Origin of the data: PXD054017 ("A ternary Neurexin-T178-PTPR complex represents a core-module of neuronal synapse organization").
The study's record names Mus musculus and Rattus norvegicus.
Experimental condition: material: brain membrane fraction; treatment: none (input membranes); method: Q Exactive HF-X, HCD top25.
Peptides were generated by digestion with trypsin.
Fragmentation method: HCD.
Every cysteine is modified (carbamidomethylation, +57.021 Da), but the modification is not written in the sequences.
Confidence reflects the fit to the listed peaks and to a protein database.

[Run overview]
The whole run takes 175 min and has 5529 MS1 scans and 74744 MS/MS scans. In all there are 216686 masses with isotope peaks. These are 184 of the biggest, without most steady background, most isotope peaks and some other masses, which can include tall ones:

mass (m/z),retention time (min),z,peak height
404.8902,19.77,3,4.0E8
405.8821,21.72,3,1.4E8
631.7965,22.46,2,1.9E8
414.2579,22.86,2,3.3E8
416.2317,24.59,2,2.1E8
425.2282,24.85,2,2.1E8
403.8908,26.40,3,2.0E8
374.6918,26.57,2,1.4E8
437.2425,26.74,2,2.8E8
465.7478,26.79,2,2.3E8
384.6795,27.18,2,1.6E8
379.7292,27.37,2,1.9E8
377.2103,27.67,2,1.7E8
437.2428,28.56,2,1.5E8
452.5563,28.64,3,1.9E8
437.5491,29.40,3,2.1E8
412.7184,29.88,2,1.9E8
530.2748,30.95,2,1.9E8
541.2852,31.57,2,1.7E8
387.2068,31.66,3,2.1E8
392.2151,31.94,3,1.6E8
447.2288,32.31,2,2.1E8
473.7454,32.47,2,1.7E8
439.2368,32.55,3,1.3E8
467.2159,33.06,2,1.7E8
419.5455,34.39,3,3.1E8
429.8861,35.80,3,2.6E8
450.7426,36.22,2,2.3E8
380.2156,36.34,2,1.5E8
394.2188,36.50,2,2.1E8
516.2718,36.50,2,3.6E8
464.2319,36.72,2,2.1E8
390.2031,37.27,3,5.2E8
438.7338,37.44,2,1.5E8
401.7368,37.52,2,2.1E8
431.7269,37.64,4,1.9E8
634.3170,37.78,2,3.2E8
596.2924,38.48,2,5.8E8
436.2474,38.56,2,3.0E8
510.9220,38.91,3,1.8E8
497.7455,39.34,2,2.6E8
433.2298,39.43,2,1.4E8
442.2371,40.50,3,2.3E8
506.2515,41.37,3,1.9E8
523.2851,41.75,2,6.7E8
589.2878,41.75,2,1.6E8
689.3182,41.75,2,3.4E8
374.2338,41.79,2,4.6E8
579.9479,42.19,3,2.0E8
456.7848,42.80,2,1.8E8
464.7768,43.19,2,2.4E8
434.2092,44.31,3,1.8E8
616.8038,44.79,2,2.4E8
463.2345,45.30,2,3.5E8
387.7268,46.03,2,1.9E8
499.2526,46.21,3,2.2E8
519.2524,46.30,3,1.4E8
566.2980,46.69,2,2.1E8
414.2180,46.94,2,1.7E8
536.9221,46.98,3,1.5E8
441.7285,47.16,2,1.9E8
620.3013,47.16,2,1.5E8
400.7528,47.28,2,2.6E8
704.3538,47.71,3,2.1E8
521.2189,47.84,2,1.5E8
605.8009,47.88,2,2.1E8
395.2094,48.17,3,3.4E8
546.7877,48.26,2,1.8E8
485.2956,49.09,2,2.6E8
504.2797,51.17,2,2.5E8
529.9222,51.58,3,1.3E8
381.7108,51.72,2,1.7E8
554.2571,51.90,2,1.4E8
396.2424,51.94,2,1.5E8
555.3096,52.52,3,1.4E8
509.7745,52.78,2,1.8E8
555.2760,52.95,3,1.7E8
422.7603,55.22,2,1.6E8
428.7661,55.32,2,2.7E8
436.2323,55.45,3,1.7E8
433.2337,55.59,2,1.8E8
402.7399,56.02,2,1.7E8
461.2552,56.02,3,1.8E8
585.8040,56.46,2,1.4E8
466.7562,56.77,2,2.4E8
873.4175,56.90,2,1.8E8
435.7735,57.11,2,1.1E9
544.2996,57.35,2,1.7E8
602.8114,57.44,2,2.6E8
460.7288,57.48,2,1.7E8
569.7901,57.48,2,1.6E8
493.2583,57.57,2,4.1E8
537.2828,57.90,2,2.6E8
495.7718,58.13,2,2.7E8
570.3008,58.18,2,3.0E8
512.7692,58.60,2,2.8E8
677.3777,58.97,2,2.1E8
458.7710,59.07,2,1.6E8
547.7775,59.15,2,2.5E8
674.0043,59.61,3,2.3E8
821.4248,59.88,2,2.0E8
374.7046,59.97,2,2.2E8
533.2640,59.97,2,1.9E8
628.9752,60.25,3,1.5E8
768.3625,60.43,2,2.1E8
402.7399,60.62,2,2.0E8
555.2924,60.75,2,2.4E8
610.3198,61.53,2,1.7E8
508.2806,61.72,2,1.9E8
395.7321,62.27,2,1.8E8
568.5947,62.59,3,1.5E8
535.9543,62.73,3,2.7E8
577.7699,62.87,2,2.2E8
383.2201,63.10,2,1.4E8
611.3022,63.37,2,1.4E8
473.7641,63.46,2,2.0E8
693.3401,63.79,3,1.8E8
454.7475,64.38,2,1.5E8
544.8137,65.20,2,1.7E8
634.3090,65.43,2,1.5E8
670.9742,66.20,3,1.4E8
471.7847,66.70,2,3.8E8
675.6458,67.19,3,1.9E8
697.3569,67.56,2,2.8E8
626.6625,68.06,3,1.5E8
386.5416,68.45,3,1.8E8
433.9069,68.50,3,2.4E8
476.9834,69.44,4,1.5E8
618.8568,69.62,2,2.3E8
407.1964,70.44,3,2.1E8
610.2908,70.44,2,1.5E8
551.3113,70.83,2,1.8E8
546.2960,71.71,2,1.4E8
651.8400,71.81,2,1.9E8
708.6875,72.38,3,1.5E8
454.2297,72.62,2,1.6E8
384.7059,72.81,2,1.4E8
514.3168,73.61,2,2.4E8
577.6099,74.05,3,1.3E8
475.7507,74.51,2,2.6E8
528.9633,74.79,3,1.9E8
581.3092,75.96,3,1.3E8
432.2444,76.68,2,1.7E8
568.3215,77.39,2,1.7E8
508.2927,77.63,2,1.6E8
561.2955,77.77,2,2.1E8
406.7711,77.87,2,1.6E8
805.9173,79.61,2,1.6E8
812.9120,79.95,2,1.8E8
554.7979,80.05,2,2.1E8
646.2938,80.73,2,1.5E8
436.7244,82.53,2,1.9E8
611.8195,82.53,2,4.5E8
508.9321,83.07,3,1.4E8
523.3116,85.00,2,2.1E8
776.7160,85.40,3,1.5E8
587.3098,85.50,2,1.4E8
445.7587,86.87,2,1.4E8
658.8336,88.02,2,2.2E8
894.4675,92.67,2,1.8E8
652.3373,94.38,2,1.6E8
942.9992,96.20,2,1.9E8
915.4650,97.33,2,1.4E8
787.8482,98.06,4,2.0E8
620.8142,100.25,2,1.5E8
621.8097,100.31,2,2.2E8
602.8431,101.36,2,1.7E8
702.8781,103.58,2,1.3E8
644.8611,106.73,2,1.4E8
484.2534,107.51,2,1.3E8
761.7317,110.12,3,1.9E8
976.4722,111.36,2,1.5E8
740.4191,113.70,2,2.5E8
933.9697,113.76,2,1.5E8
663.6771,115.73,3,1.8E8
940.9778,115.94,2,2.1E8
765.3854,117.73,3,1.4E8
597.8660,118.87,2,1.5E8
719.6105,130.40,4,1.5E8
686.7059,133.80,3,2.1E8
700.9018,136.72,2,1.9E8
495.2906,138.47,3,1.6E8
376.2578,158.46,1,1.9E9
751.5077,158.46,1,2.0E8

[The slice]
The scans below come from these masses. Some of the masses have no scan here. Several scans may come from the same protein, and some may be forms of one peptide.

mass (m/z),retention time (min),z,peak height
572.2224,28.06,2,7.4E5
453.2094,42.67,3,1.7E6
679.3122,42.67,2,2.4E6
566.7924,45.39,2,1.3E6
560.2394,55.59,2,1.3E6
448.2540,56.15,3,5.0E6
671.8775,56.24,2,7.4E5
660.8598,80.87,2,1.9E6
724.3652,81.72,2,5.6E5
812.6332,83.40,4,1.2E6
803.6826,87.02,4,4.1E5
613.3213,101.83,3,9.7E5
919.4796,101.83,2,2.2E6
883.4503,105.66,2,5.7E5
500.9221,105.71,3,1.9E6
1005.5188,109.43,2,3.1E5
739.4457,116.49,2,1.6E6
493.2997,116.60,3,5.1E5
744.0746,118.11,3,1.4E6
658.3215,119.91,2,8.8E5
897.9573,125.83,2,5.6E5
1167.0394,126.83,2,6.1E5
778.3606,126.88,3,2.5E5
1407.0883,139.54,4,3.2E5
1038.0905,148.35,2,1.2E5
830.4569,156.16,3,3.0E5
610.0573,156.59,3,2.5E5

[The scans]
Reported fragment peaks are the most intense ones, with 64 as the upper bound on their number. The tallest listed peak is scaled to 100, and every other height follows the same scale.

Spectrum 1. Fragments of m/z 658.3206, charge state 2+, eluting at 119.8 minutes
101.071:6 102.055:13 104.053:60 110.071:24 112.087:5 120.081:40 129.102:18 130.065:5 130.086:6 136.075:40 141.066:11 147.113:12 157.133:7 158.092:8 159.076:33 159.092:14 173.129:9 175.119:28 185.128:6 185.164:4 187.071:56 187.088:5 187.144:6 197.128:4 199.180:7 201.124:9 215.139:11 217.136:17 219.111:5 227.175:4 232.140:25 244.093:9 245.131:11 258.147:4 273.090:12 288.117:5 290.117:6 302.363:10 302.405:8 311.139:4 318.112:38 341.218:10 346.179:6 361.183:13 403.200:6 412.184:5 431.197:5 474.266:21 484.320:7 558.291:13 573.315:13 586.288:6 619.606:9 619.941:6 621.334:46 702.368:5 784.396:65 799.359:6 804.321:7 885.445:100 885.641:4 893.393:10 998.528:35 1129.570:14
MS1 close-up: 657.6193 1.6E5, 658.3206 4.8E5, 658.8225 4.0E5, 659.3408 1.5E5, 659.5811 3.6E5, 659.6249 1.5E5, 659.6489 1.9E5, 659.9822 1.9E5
Ions assigned: 175.119 [y(1)] | 232.140 [y(2)] | 361.183 [y(3)] | 474.266 [y(4)] | 621.334 [y(5)] | 784.396 [y(6)] | 885.445 [y(7)] | 998.528 [y(8)] | 1129.570 [y(9)] | 187.071 [b(2)] | 318.112 [b(3)] | 431.197 [b(4)] | 158.092 [y(1)-NH3] | 159.076 [a(2)] | 290.117 [a(3)] | 403.200 [a(4)] | 187.144 [internal-LT-CO] | 197.128 [internal-LT-H2O] | 215.139 [internal-LT] | 217.136 [internal-ML-CO] | 245.131 [internal-ML] | 311.139 [internal-YF] | 346.179 [internal-MLT] | 412.184 [internal-TYF] | 102.055 [Imm-E] | 104.053 [Imm-M] | 112.087 [Imm-R-NH3] | 120.081 [Imm-F] | 136.075 [Imm-Y]
Possible sequences: {"GEMLTYFLEGR": "99%"}
Protein: Adenylate cyclase type 1 (Adcy1, O88444)

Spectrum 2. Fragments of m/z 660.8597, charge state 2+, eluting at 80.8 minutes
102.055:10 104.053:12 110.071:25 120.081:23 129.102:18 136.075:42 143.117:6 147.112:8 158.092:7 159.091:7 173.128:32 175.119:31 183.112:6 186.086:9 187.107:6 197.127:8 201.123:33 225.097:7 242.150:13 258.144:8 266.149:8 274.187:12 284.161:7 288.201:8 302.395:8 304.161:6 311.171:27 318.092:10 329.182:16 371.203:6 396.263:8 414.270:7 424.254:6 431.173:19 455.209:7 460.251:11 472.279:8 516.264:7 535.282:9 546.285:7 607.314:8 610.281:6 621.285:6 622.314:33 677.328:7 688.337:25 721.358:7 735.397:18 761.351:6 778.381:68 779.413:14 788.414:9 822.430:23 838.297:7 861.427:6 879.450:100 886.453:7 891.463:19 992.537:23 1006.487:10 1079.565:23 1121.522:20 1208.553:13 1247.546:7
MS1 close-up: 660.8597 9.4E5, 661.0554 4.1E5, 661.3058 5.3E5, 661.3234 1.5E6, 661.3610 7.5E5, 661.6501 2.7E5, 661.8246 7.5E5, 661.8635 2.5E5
Ions assigned: 175.119 [y(1)] | 274.187 [y(2)] | 535.282 [y(5)] | 622.314 [y(6)] | 735.397 [y(7)] | 822.430 [y(8)] | 879.450 [y(9)] | 992.537 [y(10)] | 1079.565 [y(11)] | 242.150 [b(3)] | 329.182 [b(4)] | 158.092 [y(1)-NH3] | 311.171 [b(4)-H2O] | 424.254 [b(5)-H2O] | 258.144 [internal-GLS]
Possible sequences: {"AGLSLGSISSSSVR": "99%"}
Protein: Sorbin and SH3 domain-containing protein 1 (Sorbs1, Q62417)
Looks chimeric with: LSDDIGNFGEVR (2+), giving 201.123 [b(2)] | 431.173 [b(4)] | 460.251 [y(4)] | 607.314 [y(5)] | 721.358 [y(6)] | 778.381 [y(7)] | 891.463 [y(8)] | 1006.487 [y(9)] | 1121.522 [y(10)] | 1208.553 [y(11)]

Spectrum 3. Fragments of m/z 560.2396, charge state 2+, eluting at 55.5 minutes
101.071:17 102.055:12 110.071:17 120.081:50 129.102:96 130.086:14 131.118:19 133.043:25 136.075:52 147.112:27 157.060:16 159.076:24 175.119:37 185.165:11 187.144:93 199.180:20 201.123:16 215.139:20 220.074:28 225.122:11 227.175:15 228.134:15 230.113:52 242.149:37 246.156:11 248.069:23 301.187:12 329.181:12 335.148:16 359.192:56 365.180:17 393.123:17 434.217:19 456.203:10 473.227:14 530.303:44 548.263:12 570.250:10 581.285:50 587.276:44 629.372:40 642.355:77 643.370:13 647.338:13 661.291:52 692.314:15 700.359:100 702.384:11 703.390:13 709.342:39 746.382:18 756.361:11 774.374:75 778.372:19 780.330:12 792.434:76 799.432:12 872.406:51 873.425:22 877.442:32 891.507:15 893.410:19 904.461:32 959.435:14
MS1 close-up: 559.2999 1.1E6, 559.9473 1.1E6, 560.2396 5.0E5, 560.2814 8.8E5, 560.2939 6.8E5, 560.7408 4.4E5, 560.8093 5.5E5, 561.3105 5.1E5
Ions assigned: 175.119 [y(1)] | 335.148 [y(2)] | 434.217 [y(3)] | 581.285 [y(4)] | 709.342 [y(5)] | 872.406 [y(6)] | 959.435 [y(7)] | 248.069 [b(2)] | 692.314 [y(5)-NH3] | 393.123 [b(3)-H2O] | 133.043 [a(1)] | 220.074 [a(2)] | 101.071 [Imm-Q] | 120.081 [Imm-F] | 136.075 [Imm-Y]
Possible sequences: {"CSYQFVCR": "99%"}
Protein: Adenylate cyclase type 1 (Adcy1, O88444)

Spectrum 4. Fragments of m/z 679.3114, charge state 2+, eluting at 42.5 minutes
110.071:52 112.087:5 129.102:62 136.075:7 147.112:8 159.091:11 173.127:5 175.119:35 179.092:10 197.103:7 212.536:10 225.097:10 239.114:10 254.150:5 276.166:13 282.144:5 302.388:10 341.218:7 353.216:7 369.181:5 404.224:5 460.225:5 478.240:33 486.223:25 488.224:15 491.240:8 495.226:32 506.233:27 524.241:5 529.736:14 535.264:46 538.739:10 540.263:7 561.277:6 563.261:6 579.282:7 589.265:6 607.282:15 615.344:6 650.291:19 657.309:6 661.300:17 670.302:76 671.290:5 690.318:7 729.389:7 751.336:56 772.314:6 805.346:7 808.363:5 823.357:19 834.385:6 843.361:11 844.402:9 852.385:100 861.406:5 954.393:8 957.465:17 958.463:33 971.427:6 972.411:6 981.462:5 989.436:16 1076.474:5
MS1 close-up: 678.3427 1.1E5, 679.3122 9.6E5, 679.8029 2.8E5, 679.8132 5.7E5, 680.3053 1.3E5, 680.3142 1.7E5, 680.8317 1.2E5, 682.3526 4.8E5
Ions assigned: 175.119 [y(1)] | 276.166 [y(2)] | 404.224 [y(3)] | 535.264 [y(4)] | 650.291 [y(5)] | 751.336 [y(6)] | 852.385 [y(7)] | 989.436 [y(8)] | 495.226 [y(8)++] | 1076.474 [y(9)] | 538.739 [y(9)++] | 282.144 [b(3)] | 506.233 [b(5)] | 607.282 [b(6)] | 823.357 [b(8)] | 954.393 [b(9)] | 971.427 [y(8)-H2O] | 972.411 [y(8)-NH3] | 486.223 [y(8)-H2O++] | 529.736 [y(9)-H2O++] | 488.224 [b(5)-H2O] | 589.265 [b(6)-H2O] | 690.318 [b(7)-H2O] | 805.346 [b(8)-H2O] | 254.150 [a(3)] | 478.240 [a(5)] | 579.282 [a(6)] | 670.302 [parent-H2O++] | 197.103 [internal-SH-CO] | 225.097 [internal-SH] | 239.114 [internal-HT] | 110.071 [Imm-H] | 112.087 [Imm-R-NH3]
Possible sequences: {"(pyro)-QGLSHTTDMQTR": "99%"}
Protein: Phospholipid-transporting ATPase IB (Atp8a2, P98200)

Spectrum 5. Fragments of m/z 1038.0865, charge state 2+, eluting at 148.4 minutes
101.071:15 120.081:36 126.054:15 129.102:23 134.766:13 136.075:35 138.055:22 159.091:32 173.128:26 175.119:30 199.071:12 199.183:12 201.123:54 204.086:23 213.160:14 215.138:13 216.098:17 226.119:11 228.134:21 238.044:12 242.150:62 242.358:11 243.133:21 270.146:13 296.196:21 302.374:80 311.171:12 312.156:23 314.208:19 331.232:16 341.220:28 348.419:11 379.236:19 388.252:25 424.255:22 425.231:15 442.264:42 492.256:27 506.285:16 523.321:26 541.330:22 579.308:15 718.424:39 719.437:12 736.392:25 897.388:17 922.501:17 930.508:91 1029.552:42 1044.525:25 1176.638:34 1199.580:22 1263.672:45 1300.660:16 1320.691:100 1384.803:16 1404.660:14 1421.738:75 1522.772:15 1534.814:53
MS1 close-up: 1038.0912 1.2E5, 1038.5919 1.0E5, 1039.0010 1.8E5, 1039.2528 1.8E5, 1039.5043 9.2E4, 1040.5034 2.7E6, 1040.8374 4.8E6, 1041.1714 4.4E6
Ions assigned: 175.119 [y(1)] | 492.256 [y(4)] | 718.424 [y(6)] | 930.508 [y(8)] | 1176.638 [y(10)] | 1263.672 [y(11)] | 1320.691 [y(12)] | 1421.738 [y(13)] | 1534.814 [y(14)] | 201.123 [b(2)] | 314.208 [b(3)] | 442.264 [b(4)] | 541.330 [b(5)] | 506.285 [y(9)-H2O++] | 296.196 [b(3)-H2O] | 424.255 [b(4)-H2O] | 425.231 [b(4)-NH3] | 523.321 [b(5)-H2O] | 173.128 [a(2)] | 213.160 [internal-VL] | 215.138 [internal-LT] | 228.134 [internal-QV] | 242.150 [internal-LQ] | 312.156 [internal-VPD] | 341.220 [internal-VLQ] | 101.071 [Imm-Q] | 120.081 [Imm-F] | 719.437 [y(6) 13C]
Possible sequences: {"TVLQVLTGSFVPDLIVSMR": "99%"}
Protein: CUB and sushi domain-containing protein 3 (Csmd3, Q80T79)

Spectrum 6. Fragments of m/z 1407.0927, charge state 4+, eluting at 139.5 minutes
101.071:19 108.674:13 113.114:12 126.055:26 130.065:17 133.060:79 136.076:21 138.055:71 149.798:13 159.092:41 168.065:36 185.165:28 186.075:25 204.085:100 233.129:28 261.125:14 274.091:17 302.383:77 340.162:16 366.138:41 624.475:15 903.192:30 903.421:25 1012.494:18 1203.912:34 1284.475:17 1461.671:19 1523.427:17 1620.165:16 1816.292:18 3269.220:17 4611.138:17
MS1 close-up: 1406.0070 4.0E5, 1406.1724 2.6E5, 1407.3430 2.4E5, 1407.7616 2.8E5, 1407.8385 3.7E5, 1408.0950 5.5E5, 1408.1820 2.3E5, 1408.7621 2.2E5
Ions assigned: no ion series assigned
Possible sequences: not identified

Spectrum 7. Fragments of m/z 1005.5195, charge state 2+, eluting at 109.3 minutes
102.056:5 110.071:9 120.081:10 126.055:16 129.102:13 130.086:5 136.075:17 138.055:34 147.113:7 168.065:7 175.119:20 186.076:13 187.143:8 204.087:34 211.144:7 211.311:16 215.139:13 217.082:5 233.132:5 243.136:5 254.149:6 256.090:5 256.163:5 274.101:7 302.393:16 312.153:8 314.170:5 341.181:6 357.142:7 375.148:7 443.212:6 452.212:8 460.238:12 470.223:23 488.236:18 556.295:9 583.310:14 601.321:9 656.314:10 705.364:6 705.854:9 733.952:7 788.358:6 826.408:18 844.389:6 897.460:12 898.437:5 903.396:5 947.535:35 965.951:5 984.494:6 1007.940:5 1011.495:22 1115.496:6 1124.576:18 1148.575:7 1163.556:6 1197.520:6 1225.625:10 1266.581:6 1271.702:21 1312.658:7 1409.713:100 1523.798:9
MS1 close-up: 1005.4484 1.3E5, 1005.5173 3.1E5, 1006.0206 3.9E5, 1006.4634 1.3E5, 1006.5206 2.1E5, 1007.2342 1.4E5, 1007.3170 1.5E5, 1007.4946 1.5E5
Ions assigned: 175.119 [y(1)] | 656.314 [y(5)] | 826.408 [y(7)] | 897.460 [y(8)] | 1011.495 [y(9)] | 1124.576 [y(10)] | 1225.625 [y(11)] | 1312.658 [y(12)] | 1409.713 [y(13)] | 705.364 [y(13)++] | 898.437 [y(17)++] | 215.139 [b(2)] | 488.236 [b(5)] | 601.321 [b(6)] | 254.149 [b(3)-H2O] | 341.181 [b(4)-H2O] | 470.223 [b(5)-H2O] | 583.310 [b(6)-H2O] | 187.143 [a(2)] | 460.238 [a(5)] | 211.144 [internal-LP] | 217.082 [internal-SE] | 243.136 [internal-EL] | 256.090 [internal-GSE-H2O] | 274.101 [internal-GSE] | 375.148 [internal-TGSE] | 102.056 [Imm-E] | 120.081 [Imm-F] | 136.075 [Imm-Y] | 705.854 [y(13)++ 13C]
Possible sequences: {"LTGSELPSTINAGLYGNFR": "99%"}
Protein: CUB and sushi domain-containing protein 3 (Csmd3, Q80T79)

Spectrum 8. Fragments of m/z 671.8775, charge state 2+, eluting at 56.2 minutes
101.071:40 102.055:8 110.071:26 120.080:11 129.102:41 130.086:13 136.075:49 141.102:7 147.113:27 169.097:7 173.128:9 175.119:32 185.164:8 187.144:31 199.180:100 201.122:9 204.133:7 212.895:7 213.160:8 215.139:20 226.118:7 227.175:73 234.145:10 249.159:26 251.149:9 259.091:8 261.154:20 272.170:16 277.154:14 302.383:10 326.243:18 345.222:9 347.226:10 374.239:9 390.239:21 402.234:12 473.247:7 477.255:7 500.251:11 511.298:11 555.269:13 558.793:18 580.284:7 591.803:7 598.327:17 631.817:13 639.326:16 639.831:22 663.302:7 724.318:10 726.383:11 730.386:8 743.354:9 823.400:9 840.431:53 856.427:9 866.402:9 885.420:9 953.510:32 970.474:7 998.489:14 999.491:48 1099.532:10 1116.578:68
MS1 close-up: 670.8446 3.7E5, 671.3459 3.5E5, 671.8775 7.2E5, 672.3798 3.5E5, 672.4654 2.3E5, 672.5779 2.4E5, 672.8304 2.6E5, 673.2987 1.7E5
Ions assigned: 147.113 [y(1)] | 261.154 [y(2)] | 374.239 [y(3)] | 511.298 [y(4)] | 598.327 [y(5)] | 726.383 [y(6)] | 840.431 [y(7)] | 953.510 [y(8)] | 477.255 [y(8)++] | 1116.578 [y(9)] | 558.793 [y(9)++] | 227.175 [b(2)] | 390.239 [b(3)] | 129.102 [y(1)-H2O] | 130.086 [y(1)-NH3] | 823.400 [y(7)-NH3] | 199.180 [a(2)] | 249.159 [internal-IY-CO] | 251.149 [internal-HL] | 277.154 [internal-IY] | 101.071 [Imm-Q] | 110.071 [Imm-H] | 136.075 [Imm-Y]
Possible sequences: {"IIYLNQSHLNK": "99%"}
Protein: Phospholipid-transporting ATPase IB (Atp8a2, P98200)

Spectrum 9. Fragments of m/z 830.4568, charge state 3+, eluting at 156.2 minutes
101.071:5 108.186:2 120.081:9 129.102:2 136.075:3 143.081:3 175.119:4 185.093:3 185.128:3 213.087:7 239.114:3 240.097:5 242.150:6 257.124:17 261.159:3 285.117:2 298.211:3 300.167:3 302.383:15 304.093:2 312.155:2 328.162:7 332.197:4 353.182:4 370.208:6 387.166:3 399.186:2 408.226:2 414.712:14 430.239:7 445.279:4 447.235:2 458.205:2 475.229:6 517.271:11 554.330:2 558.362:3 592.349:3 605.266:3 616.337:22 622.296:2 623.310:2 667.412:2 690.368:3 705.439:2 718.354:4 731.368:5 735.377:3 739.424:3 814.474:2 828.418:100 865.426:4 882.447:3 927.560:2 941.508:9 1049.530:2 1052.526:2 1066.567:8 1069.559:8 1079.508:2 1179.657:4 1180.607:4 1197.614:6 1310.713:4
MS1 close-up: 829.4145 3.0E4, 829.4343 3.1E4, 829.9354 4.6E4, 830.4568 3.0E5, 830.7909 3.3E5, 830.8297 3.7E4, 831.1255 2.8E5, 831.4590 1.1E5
Ions assigned: 175.119 [y(1)] | 430.239 [y(4)] | 517.271 [y(5)] | 616.337 [y(6)] | 731.368 [y(7)] | 828.418 [y(8)] | 414.712 [y(8)++] | 941.508 [y(9)] | 1069.559 [y(10)] | 1197.614 [y(11)] | 1310.713 [y(12)] | 143.081 [b(2)] | 257.124 [b(3)] | 328.162 [b(4)] | 475.229 [b(5)] | 622.296 [b(6)] | 735.377 [b(7)] | 882.447 [b(8)] | 1066.567 [b(10)] | 1179.657 [b(11)] | 1052.526 [y(10)-NH3] | 1180.607 [y(11)-NH3] | 239.114 [b(3)-H2O] | 240.097 [b(3)-NH3] | 458.205 [b(5)-NH3] | 605.266 [b(6)-NH3] | 718.354 [b(7)-NH3] | 865.426 [b(8)-NH3] | 1049.530 [b(10)-NH3] | 300.167 [a(4)] | 447.235 [a(5)] | 185.093 [internal-SP] | 185.128 [internal-IA] | 213.087 [internal-PD] | 242.150 [internal-LQ] | 261.159 [internal-FL] | 298.211 [internal-IAL] | 312.155 [internal-PDV] | 332.197 [internal-FIA] | 370.208 [internal-LQQ] | 399.186 [internal-PDVS] | 408.226 [internal-FFL] | 445.279 [internal-LFIA] | 101.071 [Imm-Q] | 120.081 [Imm-F]
Possible sequences: {"AANAFFLFIALLQQIPDVSPTGR": "99%"}
Protein: Phospholipid-transporting ATPase IB (Atp8a2, P98200)

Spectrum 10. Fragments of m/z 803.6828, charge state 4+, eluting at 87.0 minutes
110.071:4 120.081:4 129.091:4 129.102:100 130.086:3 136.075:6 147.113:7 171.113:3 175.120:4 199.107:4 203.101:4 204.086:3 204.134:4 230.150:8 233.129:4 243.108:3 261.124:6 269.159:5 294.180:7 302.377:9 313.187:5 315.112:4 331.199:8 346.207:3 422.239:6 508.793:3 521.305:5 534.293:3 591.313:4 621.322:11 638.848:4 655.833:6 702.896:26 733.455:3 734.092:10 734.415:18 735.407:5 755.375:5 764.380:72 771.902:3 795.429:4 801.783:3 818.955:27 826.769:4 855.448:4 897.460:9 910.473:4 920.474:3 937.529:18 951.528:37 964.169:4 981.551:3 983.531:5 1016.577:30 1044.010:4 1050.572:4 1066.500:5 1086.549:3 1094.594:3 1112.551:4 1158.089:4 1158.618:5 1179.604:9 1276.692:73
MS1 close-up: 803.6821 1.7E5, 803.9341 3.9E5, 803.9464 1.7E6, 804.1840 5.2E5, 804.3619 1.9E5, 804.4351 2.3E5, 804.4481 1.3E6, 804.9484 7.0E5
Ions assigned: 147.113 [y(1)] | 204.134 [y(2)] | 346.207 [y(4)] | 534.293 [y(6)] | 621.322 [y(7)] | 734.415 [y(8)] | 897.460 [y(9)] | 1112.551 [y(11)] | 655.833 [y(13)++] | 920.474 [b(9)] | 818.955 [b(16)++] | 951.528 [b(19)++] | 1050.572 [b(21)++] | 826.769 [b(24)+++] | 129.102 [y(1)-H2O] | 130.086 [y(1)-NH3] | 294.180 [internal-PPV] | 136.075 [Imm-Y] | 735.407 [y(8) 13C]
Possible sequences: {"RPPLCPAAGPPVRPGLPPAPTSQYLSSTAAGK": "90%"}
Protein: Adenylate cyclase type 1 (Adcy1, O88444)

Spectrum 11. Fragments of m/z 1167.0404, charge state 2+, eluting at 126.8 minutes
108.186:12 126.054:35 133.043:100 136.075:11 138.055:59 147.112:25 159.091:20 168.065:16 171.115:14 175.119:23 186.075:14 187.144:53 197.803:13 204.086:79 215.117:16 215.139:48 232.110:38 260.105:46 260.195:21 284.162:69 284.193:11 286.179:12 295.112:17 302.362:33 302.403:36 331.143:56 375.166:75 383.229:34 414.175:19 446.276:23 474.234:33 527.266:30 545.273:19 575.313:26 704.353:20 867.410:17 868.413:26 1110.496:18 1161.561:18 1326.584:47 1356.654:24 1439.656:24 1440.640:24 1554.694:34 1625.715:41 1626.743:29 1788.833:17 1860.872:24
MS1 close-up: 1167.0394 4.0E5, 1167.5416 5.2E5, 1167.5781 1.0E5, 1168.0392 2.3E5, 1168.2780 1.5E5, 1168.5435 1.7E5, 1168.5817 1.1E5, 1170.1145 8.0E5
Ions assigned: 147.112 [y(1)] | 260.195 [y(2)] | 446.276 [y(3)] | 575.313 [y(4)] | 704.353 [y(5)] | 867.410 [y(6)] | 1110.496 [y(8)] | 1326.584 [y(10)] | 1439.656 [y(11)] | 1554.694 [y(12)] | 1625.715 [y(13)] | 215.139 [b(2)] | 375.166 [b(3)] | 474.234 [b(4)] | 545.273 [b(5)] | 527.266 [b(5)-H2O] | 187.144 [a(2)] | 171.115 [internal-VA] | 232.110 [internal-CV-CO] | 260.105 [internal-CV] | 331.143 [internal-CVA] | 133.043 [Imm-C(cam)] | 136.075 [Imm-Y] | 159.091 [Imm-W] | 1440.640 [y(11) 13C] | 1626.743 [y(13) 13C]
Possible sequences: {"TLCVAYADLSENEYEEWLK": "99%"}
Protein: Phospholipid-transporting ATPase IB (Atp8a2, P98200)

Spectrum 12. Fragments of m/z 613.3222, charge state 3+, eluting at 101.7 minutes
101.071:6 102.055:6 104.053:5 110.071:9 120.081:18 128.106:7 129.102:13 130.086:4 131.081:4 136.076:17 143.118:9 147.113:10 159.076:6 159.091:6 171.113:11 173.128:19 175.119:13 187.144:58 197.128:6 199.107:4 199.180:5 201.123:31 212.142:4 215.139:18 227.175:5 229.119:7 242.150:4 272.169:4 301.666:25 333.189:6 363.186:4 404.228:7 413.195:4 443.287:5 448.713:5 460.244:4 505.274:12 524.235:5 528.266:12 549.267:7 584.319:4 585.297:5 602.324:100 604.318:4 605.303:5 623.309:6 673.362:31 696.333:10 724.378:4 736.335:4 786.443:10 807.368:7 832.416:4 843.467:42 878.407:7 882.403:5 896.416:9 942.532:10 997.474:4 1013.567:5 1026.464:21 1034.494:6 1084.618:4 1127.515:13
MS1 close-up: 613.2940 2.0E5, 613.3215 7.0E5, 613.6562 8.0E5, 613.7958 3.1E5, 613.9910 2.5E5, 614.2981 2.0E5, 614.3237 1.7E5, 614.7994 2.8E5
Ions assigned: 175.119 [y(1)] | 333.189 [y(3)] | 404.228 [y(4)] | 505.274 [y(5)] | 602.324 [y(6)] | 301.666 [y(6)++] | 673.362 [y(7)] | 786.443 [y(8)] | 843.467 [y(9)] | 942.532 [y(10)] | 1013.567 [y(11)] | 1084.618 [y(12)] | 215.139 [b(2)] | 460.244 [b(5)] | 623.309 [b(6)] | 896.416 [b(9)] | 584.319 [y(6)-H2O] | 585.297 [y(6)-NH3] | 197.128 [b(2)-H2O] | 605.303 [b(6)-H2O] | 736.335 [b(7)-H2O] | 807.368 [b(8)-H2O] | 878.407 [b(9)-H2O] | 1034.494 [b(11)-H2O] | 187.144 [a(2)] | 131.081 [internal-GT-CO] | 143.118 [internal-IG-CO] | 159.076 [internal-GT] | 171.113 [internal-IG] | 199.107 [internal-PT] | 242.150 [internal-AAV] | 104.053 [Imm-M] | 136.076 [Imm-Y]
Possible sequences: {"TIGSTYMAAVGLAPTAGTR": "99%"}
Protein: Adenylate cyclase type 1 (Adcy1, O88444)

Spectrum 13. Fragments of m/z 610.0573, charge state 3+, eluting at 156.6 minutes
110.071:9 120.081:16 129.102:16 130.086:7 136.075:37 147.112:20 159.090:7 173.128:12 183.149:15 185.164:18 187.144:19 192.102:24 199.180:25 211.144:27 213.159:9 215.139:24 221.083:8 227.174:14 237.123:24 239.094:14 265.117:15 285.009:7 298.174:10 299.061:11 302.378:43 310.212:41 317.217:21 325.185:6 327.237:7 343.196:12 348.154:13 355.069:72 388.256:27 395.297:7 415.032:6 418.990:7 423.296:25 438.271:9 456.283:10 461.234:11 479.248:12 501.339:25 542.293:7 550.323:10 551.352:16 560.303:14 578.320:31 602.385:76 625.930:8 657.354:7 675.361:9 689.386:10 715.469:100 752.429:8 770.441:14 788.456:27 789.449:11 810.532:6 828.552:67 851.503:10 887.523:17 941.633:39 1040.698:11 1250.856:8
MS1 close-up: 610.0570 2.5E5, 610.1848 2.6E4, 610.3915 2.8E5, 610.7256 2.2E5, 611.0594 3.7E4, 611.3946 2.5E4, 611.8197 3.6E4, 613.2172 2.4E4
Ions assigned: 147.112 [y(1)] | 317.217 [y(3)] | 388.256 [y(4)] | 501.339 [y(5)] | 602.385 [y(6)] | 715.469 [y(7)] | 828.552 [y(8)] | 941.633 [y(9)] | 1040.698 [y(10)] | 1250.856 [y(12)] | 625.930 [y(12)++] | 265.117 [b(2)] | 479.248 [b(4)] | 578.320 [b(5)] | 675.361 [b(6)] | 788.456 [b(7)] | 887.523 [b(8)] | 129.102 [y(1)-H2O] | 130.086 [y(1)-NH3] | 810.532 [y(8)-H2O] | 348.154 [b(3)-H2O] | 461.234 [b(4)-H2O] | 560.303 [b(5)-H2O] | 657.354 [b(6)-H2O] | 770.441 [b(7)-H2O] | 237.123 [a(2)] | 550.323 [a(5)] | 183.149 [internal-PL-CO] | 185.164 [internal-LV-CO] | 187.144 [internal-TL-CO] | 199.180 [internal-II-CO] | 211.144 [internal-PL] | 213.159 [internal-LV] | 215.139 [internal-TL] | 227.174 [internal-II] | 310.212 [internal-LVP] | 343.196 [internal-TIAG] | 423.296 [internal-LVPL] | 136.075 [Imm-Y] | 789.449 [b(7) 13C]
Possible sequences: {"YTTLVPLVIILTIAGIK": "99%"}
Protein: Phospholipid-transporting ATPase IB (Atp8a2, P98200)

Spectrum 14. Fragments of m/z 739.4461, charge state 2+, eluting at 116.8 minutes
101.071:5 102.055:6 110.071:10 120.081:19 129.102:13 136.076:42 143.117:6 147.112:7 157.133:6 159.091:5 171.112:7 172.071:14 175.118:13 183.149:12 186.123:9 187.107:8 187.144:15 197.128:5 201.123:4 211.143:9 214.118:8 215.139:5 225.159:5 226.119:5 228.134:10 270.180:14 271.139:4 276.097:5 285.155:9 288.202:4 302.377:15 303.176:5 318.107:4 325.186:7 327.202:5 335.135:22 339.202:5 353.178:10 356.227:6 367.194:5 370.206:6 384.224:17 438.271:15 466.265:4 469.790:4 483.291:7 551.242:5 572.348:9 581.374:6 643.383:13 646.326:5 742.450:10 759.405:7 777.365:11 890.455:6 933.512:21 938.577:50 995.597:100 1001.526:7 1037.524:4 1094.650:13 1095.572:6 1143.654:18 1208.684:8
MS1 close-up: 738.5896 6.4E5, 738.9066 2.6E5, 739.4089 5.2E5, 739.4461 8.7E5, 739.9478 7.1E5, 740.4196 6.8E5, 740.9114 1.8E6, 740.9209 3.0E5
Ions assigned: 175.118 [y(1)] | 303.176 [y(3)] | 572.348 [y(6)] | 643.383 [y(7)] | 742.450 [y(8)] | 938.577 [y(10)] | 469.790 [y(10)++] | 995.597 [y(11)] | 1094.650 [y(12)] | 270.180 [b(3)] | 384.224 [b(4)] | 483.291 [b(5)] | 367.194 [b(4)-NH3] | 466.265 [b(5)-NH3] | 129.102 [a(2)] | 356.227 [a(4)] | 228.134 [internal-VAG] | 271.139 [internal-NVG] | 285.155 [internal-GIN] | 327.202 [internal-INV]
Possible sequences: {"VGINVGPVVAGVIGAR": "99%"}
Protein: Adenylate cyclase type 1 (Adcy1, O88444)

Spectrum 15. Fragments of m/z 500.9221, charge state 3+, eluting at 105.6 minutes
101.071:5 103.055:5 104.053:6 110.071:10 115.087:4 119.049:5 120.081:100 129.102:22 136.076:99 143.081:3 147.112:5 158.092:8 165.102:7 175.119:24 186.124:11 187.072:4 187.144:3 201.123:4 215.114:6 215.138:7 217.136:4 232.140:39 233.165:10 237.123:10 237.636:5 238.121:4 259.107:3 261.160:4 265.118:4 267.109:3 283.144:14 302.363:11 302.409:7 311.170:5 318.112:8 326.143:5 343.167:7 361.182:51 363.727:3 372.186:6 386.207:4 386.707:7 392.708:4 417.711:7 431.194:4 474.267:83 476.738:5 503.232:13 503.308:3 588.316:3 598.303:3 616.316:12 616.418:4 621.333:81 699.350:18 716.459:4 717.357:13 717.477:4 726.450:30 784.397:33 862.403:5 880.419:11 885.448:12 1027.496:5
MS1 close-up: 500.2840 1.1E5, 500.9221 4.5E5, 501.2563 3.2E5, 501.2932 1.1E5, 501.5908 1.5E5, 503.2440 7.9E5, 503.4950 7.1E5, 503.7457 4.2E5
Relative to scan 1, the neutral mass is about 185.12 Da heavier. The peaks in common include that scan's y(1), y(2), y(3), y(4), y(5), y(6) and y(7). Shifted by that mass: that scan's b(2) to 372.186 (b(4) here), b(3) to 503.232 (b(5) here), b(4) to 616.316 (b(6) here).
Ions assigned: 175.119 [y(1)] | 232.140 [y(2)] | 361.182 [y(3)] | 474.267 [y(4)] | 237.636 [y(4)++] | 621.333 [y(5)] | 311.170 [y(5)++] | 784.397 [y(6)] | 392.708 [y(6)++] | 885.448 [y(7)] | 186.124 [b(2)] | 372.186 [b(4)] | 503.232 [b(5)] | 616.316 [b(6)] | 717.357 [b(7)] | 880.419 [b(8)] | 1027.496 [b(9)] | 158.092 [y(1)-NH3] | 215.114 [y(2)-NH3] | 343.167 [y(3)-H2O] | 598.303 [b(6)-H2O] | 699.350 [b(7)-H2O] | 862.403 [b(8)-H2O] | 588.316 [a(6)] | 187.072 [internal-GE] | 187.144 [internal-LT-CO] | 215.138 [internal-LT] | 233.165 [internal-FL-CO] | 237.123 [internal-TY-CO] | 261.160 [internal-FL] | 265.118 [internal-TY] | 318.112 [internal-GEM] | 431.194 [internal-GEML] | 104.053 [Imm-M] | 120.081 [Imm-F] | 136.076 [Imm-Y]
Possible sequences: {"GKGEMLTYFLEGR": "99%"}
Protein: Adenylate cyclase type 1 (Adcy1, O88444)

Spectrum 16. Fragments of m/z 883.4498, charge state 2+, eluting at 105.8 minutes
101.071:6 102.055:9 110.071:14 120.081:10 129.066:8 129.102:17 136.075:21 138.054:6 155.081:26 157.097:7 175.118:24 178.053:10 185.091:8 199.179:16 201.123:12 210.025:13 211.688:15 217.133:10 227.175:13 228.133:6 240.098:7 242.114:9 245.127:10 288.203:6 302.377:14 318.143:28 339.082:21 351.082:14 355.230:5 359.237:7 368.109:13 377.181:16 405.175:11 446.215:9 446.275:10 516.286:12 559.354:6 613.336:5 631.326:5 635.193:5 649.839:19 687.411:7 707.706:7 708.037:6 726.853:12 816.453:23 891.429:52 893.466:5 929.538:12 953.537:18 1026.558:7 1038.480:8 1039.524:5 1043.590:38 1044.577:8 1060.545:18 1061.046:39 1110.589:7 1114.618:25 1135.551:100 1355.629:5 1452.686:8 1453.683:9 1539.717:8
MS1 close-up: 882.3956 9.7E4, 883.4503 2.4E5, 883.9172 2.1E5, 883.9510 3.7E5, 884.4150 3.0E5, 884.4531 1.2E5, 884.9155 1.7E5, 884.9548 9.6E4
Ions assigned: 175.118 [y(1)] | 288.203 [y(2)] | 516.286 [y(4)] | 891.429 [y(7)] | 446.215 [y(7)++] | 1038.480 [y(8)] | 1355.629 [y(11)] | 1452.686 [y(12)] | 726.853 [y(12)++] | 1539.717 [y(13)] | 227.175 [b(2)] | 613.336 [b(6)-H2O] | 199.179 [a(2)] | 242.114 [internal-SPG] | 318.143 [internal-PGY] | 405.175 [internal-SPGY] | 120.081 [Imm-F] | 136.075 [Imm-Y] | 1453.683 [y(12) 13C]
Possible sequences: {"ILSPGYPFPYDNNLR": "99%"}
Protein: CUB and sushi domain-containing protein 3 (Csmd3, Q80T79)

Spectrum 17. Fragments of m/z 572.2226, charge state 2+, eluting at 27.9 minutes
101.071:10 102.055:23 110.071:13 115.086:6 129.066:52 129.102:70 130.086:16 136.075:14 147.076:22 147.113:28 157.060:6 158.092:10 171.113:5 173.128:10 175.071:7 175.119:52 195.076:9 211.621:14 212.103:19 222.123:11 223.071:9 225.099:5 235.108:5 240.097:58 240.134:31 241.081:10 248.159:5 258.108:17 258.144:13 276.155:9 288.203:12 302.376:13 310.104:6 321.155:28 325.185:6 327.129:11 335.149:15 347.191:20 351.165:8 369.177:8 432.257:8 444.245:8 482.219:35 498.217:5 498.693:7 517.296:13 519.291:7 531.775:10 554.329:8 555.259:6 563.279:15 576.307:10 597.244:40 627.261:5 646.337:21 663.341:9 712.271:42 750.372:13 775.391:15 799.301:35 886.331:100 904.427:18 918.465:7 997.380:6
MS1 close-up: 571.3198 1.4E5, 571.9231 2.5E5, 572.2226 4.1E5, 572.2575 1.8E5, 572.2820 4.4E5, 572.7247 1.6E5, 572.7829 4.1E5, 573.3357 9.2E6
Ions assigned: 175.119 [y(1)] | 335.149 [y(2)] | 482.219 [y(3)] | 597.244 [y(4)] | 712.271 [y(5)] | 799.301 [y(6)] | 886.331 [y(7)] | 258.108 [b(2)] | 158.092 [y(1)-NH3] | 498.693 [y(8)-H2O++] | 240.097 [b(2)-H2O] | 241.081 [b(2)-NH3] | 327.129 [b(3)-H2O] | 102.055 [a(1)] | 147.076 [internal-SS-CO] | 157.060 [internal-SS-H2O] | 175.071 [internal-SS] | 101.071 [Imm-Q]
Possible sequences: {"EQSSDDFCR": "99%"}
Protein: Phospholipid-transporting ATPase IB (Atp8a2, P98200)

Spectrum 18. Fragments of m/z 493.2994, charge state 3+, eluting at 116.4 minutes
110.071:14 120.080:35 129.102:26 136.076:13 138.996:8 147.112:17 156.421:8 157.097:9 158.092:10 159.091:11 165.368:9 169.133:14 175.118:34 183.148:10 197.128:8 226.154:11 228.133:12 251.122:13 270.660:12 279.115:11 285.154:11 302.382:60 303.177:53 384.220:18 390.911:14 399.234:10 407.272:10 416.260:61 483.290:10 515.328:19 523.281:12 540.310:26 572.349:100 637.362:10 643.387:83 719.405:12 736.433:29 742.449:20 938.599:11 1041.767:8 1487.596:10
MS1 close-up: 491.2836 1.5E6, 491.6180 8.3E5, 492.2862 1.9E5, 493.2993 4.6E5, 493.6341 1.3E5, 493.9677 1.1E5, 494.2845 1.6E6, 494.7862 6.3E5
The same neutral mass as scan 14, at another charge and at about the same time. Shared peaks include scan 14's b(4), b(5), y(1), y(3), y(6), y(7) and y(8).
Ions assigned: 175.118 [y(1)] | 303.177 [y(3)] | 416.260 [y(4)] | 515.328 [y(5)] | 572.349 [y(6)] | 643.387 [y(7)] | 742.449 [y(8)] | 157.097 [b(2)] | 384.220 [b(4)] | 483.290 [b(5)] | 540.310 [b(6)] | 637.362 [b(7)] | 736.433 [b(8)] | 158.092 [y(1)-NH3] | 399.234 [y(4)-NH3] | 523.281 [b(6)-NH3] | 719.405 [b(8)-NH3] | 129.102 [a(2)] | 169.133 [internal-PV-CO] | 197.128 [internal-PV] | 228.133 [internal-IN] | 285.154 [internal-GIN]
Possible sequences: {"VGINVGPVVAGVIGAR": "99%"}
Protein: Adenylate cyclase type 1 (Adcy1, O88444)

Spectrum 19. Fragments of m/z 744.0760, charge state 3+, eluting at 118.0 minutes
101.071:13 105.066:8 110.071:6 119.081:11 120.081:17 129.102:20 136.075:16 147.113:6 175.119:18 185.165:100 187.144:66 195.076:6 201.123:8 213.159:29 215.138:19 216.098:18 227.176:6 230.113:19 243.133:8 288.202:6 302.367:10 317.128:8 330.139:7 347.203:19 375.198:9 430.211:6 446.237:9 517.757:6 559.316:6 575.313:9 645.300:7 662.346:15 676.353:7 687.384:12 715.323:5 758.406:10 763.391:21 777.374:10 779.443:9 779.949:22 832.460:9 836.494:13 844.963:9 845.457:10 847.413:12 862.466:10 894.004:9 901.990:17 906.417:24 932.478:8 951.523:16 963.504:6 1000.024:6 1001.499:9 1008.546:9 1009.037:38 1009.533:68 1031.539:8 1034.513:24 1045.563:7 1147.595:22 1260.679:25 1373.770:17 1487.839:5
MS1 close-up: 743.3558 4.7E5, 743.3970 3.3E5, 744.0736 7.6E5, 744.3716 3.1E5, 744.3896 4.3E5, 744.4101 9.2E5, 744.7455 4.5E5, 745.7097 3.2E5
Ions assigned: 175.119 [y(1)] | 347.203 [y(3)] | 575.313 [y(5)] | 662.346 [y(6)] | 777.374 [y(7)] | 906.417 [y(8)] | 1034.513 [y(9)] | 517.757 [y(9)++] | 1147.595 [y(10)] | 1260.679 [y(11)] | 1373.770 [y(12)] | 687.384 [y(12)++] | 779.443 [y(14)++] | 844.963 [y(15)++] | 901.990 [y(16)++] | 1009.533 [y(18)++] | 213.159 [b(2)] | 185.165 [a(2)] | 201.123 [internal-SL] | 216.098 [internal-SQ] | 227.176 [internal-LI] | 317.128 [internal-NMA] | 330.139 [internal-SQN] | 430.211 [internal-NMAL] | 101.071 [Imm-Q] | 845.457 [y(15)++ 13C]
Possible sequences: {"LVSQNMALILLKEDSLDATR": "99%"}
Protein: Phospholipid-transporting ATPase IB (Atp8a2, P98200)

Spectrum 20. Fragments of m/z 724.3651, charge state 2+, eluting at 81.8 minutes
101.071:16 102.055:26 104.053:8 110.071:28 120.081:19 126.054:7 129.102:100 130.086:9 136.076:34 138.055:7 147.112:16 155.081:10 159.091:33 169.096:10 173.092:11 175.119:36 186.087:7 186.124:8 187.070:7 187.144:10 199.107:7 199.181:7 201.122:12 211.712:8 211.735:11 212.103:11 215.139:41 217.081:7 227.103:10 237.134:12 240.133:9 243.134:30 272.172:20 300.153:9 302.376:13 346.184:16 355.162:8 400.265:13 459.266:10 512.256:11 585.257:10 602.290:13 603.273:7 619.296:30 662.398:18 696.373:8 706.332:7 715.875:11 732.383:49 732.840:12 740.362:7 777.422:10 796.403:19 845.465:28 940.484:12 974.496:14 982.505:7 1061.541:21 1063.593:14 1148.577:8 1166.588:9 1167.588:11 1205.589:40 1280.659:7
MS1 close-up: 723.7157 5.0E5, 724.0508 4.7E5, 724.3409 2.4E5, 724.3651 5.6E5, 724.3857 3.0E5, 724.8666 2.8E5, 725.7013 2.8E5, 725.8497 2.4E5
Ions assigned: 175.119 [y(1)] | 346.184 [y(4)] | 459.266 [y(5)] | 619.296 [y(6)] | 732.383 [y(7)] | 845.465 [y(8)] | 974.496 [y(9)] | 1061.541 [y(10)] | 1148.577 [y(11)] | 1205.589 [y(12)] | 243.134 [b(2)] | 300.153 [b(3)] | 603.273 [b(6)] | 585.257 [b(6)-H2O] | 215.139 [a(2)] | 102.055 [Imm-E]
Possible sequences: {"LEGSSEIICLGGGR": "99%"}
Protein: CUB and sushi domain-containing protein 3 (Csmd3, Q80T79)

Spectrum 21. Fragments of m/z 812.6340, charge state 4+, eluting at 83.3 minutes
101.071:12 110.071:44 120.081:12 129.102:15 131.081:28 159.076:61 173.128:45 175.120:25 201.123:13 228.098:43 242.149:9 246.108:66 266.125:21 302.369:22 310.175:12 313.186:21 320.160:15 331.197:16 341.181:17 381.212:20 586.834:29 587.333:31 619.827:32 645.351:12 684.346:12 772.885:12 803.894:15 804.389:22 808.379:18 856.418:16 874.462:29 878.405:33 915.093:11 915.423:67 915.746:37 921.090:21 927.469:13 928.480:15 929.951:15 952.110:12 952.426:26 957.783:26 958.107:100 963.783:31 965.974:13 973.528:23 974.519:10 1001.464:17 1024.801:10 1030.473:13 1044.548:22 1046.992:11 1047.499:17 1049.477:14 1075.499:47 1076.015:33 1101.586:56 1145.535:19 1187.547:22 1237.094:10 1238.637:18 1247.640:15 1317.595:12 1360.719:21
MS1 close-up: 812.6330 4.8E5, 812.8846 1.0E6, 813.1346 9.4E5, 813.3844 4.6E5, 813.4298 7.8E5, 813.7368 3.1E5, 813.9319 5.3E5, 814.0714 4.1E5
Ions assigned: 175.120 [y(1)] | 645.351 [y(5)] | 874.462 [y(7)] | 973.528 [y(8)] | 1044.548 [y(9)] | 1101.586 [y(10)] | 1238.637 [y(11)] | 619.827 [y(11)++] | 684.346 [y(12)++] | 856.418 [y(15)++] | 929.951 [y(16)++] | 1046.992 [y(18)++] | 1075.499 [y(19)++] | 1237.094 [y(22)++] | 878.405 [y(23)+++] | 921.090 [y(24)+++] | 963.783 [y(25)+++] | 1001.464 [y(26)+++] | 1030.473 [y(27)+++] | 1049.477 [y(28)+++] | 159.076 [b(2)] | 246.108 [b(3)] | 1187.547 [b(22)++] | 803.894 [y(14)-H2O++] | 804.389 [y(14)-NH3++] | 228.098 [b(3)-H2O] | 341.181 [b(4)-H2O] | 131.081 [a(2)] | 808.379 [parent-NH3++++] | 173.128 [internal-SI-CO] | 201.123 [internal-SI] | 242.149 [internal-IQ] | 266.125 [internal-HGA] | 101.071 [Imm-Q] | 110.071 [Imm-H] | 120.081 [Imm-F] | 974.519 [y(8) 13C] | 1047.499 [y(18)++ 13C] | 1076.015 [y(19)++ 13C]
Possible sequences: {"TGSIQQCVSHGYAFSQEEHGAVTQEEIVR": "99%"}
Protein: Phospholipid-transporting ATPase IB (Atp8a2, P98200)

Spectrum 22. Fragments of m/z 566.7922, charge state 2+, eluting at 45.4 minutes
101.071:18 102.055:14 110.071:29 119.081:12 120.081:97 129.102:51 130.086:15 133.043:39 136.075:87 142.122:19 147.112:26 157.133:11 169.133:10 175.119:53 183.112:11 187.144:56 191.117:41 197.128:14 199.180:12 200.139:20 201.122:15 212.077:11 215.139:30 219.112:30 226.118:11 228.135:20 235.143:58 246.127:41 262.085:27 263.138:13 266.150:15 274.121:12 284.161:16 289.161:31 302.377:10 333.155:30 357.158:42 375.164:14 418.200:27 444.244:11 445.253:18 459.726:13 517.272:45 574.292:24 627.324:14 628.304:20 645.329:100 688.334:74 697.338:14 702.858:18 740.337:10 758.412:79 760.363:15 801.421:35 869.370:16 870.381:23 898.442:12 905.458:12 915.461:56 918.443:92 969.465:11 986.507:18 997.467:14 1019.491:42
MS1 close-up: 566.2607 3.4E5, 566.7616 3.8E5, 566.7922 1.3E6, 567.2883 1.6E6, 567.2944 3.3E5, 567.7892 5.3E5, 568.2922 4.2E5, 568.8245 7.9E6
Ions assigned: 175.119 [y(1)] | 289.161 [y(2)] | 418.200 [y(3)] | 517.272 [y(4)] | 645.329 [y(5)] | 758.412 [y(6)] | 918.443 [y(7)] | 459.726 [y(7)++] | 1019.491 [y(8)] | 215.139 [b(2)] | 375.164 [b(3)] | 627.324 [y(5)-H2O] | 628.304 [y(5)-NH3] | 197.128 [b(2)-H2O] | 357.158 [b(3)-H2O] | 187.144 [a(2)] | 101.071 [Imm-Q] | 102.055 [Imm-E] | 133.043 [Imm-C(cam)]
Possible sequences: {"ITCIQVENR": "99%"}
Protein: CUB and sushi domain-containing protein 3 (Csmd3, Q80T79)
Looks chimeric with: FANLNEQAAR (2+), giving 219.112 [b(2)] | 333.155 [b(3)] | 445.253 [y(4)] | 574.292 [y(5)] | 688.334 [y(6)] | 801.421 [y(7)] | 915.461 [y(8)] | 986.507 [y(9)]

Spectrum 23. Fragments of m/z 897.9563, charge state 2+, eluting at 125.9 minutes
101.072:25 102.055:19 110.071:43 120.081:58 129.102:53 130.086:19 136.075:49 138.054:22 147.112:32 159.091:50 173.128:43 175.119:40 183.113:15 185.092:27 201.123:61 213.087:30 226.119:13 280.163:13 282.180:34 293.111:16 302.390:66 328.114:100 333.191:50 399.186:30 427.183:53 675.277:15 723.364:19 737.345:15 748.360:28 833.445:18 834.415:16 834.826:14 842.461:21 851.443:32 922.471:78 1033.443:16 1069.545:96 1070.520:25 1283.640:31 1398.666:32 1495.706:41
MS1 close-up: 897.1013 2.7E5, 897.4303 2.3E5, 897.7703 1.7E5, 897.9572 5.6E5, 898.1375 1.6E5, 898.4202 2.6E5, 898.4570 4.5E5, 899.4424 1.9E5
Ions assigned: 147.112 [y(1)] | 333.191 [y(2)] | 851.443 [y(6)] | 922.471 [y(7)] | 1069.545 [y(8)] | 1283.640 [y(10)] | 1398.666 [y(11)] | 1495.706 [y(12)] | 748.360 [y(12)++] | 201.123 [b(2)] | 129.102 [y(1)-H2O] | 130.086 [y(1)-NH3] | 834.415 [y(6)-NH3] | 183.113 [b(2)-H2O] | 282.180 [b(3)-H2O] | 173.128 [a(2)] | 185.092 [internal-PD-CO] | 213.087 [internal-PD] | 328.114 [internal-PDD] | 399.186 [internal-SVPD] | 427.183 [internal-VPDD] | 101.072 [Imm-Q] | 120.081 [Imm-F] | 136.075 [Imm-Y] | 159.091 [Imm-W]
Possible sequences: {"LSVPDDVFAQNYIWK": "99%"}
Protein: CUB and sushi domain-containing protein 3 (Csmd3, Q80T79)

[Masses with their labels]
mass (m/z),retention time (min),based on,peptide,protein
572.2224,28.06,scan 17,EQSSDDFCR,Atp8a2
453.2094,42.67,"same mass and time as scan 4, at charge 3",(pyro)-QGLSHTTDMQTR,Atp8a2
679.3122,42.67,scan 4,(pyro)-QGLSHTTDMQTR,Atp8a2
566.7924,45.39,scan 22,ITCIQVENR,Csmd3
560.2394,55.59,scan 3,CSYQFVCR,Adcy1
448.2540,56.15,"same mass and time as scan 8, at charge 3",IIYLNQSHLNK,Atp8a2
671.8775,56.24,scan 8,IIYLNQSHLNK,Atp8a2
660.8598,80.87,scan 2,AGLSLGSISSSSVR,Sorbs1
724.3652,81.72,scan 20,LEGSSEIICLGGGR,Csmd3
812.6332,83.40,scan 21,TGSIQQCVSHGYAFSQEEHGAVTQEEIVR,Atp8a2
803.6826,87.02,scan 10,RPPLCPAAGPPVRPGLPPAPTSQYLSSTAAGK,Adcy1
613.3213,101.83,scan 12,TIGSTYMAAVGLAPTAGTR,Adcy1
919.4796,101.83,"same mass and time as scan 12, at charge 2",TIGSTYMAAVGLAPTAGTR,Adcy1
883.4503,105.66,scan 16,ILSPGYPFPYDNNLR,Csmd3
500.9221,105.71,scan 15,GKGEMLTYFLEGR,Adcy1
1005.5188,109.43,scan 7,LTGSELPSTINAGLYGNFR,Csmd3
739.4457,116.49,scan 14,VGINVGPVVAGVIGAR,Adcy1
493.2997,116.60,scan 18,VGINVGPVVAGVIGAR,Adcy1
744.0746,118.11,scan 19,LVSQNMALILLKEDSLDATR,Atp8a2
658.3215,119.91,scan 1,GEMLTYFLEGR,Adcy1
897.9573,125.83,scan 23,LSVPDDVFAQNYIWK,Csmd3
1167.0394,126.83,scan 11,TLCVAYADLSENEYEEWLK,Atp8a2
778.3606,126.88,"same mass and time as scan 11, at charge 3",TLCVAYADLSENEYEEWLK,Atp8a2
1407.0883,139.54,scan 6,unknown,-
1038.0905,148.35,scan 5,TVLQVLTGSFVPDLIVSMR,Csmd3
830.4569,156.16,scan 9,AANAFFLFIALLQQIPDVSPTGR,Atp8a2
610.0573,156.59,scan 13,YTTLVPLVIILTIAGIK,Atp8a2

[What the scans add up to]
- Scans 1, 3, 10, 12, 14, 15 and 18: 6 peptides of Adenylate cyclase type 1 (Adcy1, O88444). These scans cover residues 920-938, 976-991, 1030-1037, 1044-1056 and 1085-1116 of its 1118 residues.
- Scans 4, 8, 9, 11, 13, 17, 19 and 21: 8 peptides of Phospholipid-transporting ATPase IB (Atp8a2, P98200). These scans cover residues 17-27, 55-94, 177-188, 419-427, 586-604, 681-700 and 1108-1136 of its 1148 residues.
- Scans 5, 7, 16, 20, 22 and 23: 6 peptides of CUB and sushi domain-containing protein 3 (Csmd3, Q80T79). These scans cover residues 616-634, 1136-1154, 1214-1227, 1426-1440, 1566-1574 and 3488-3502 of its 3707 residues.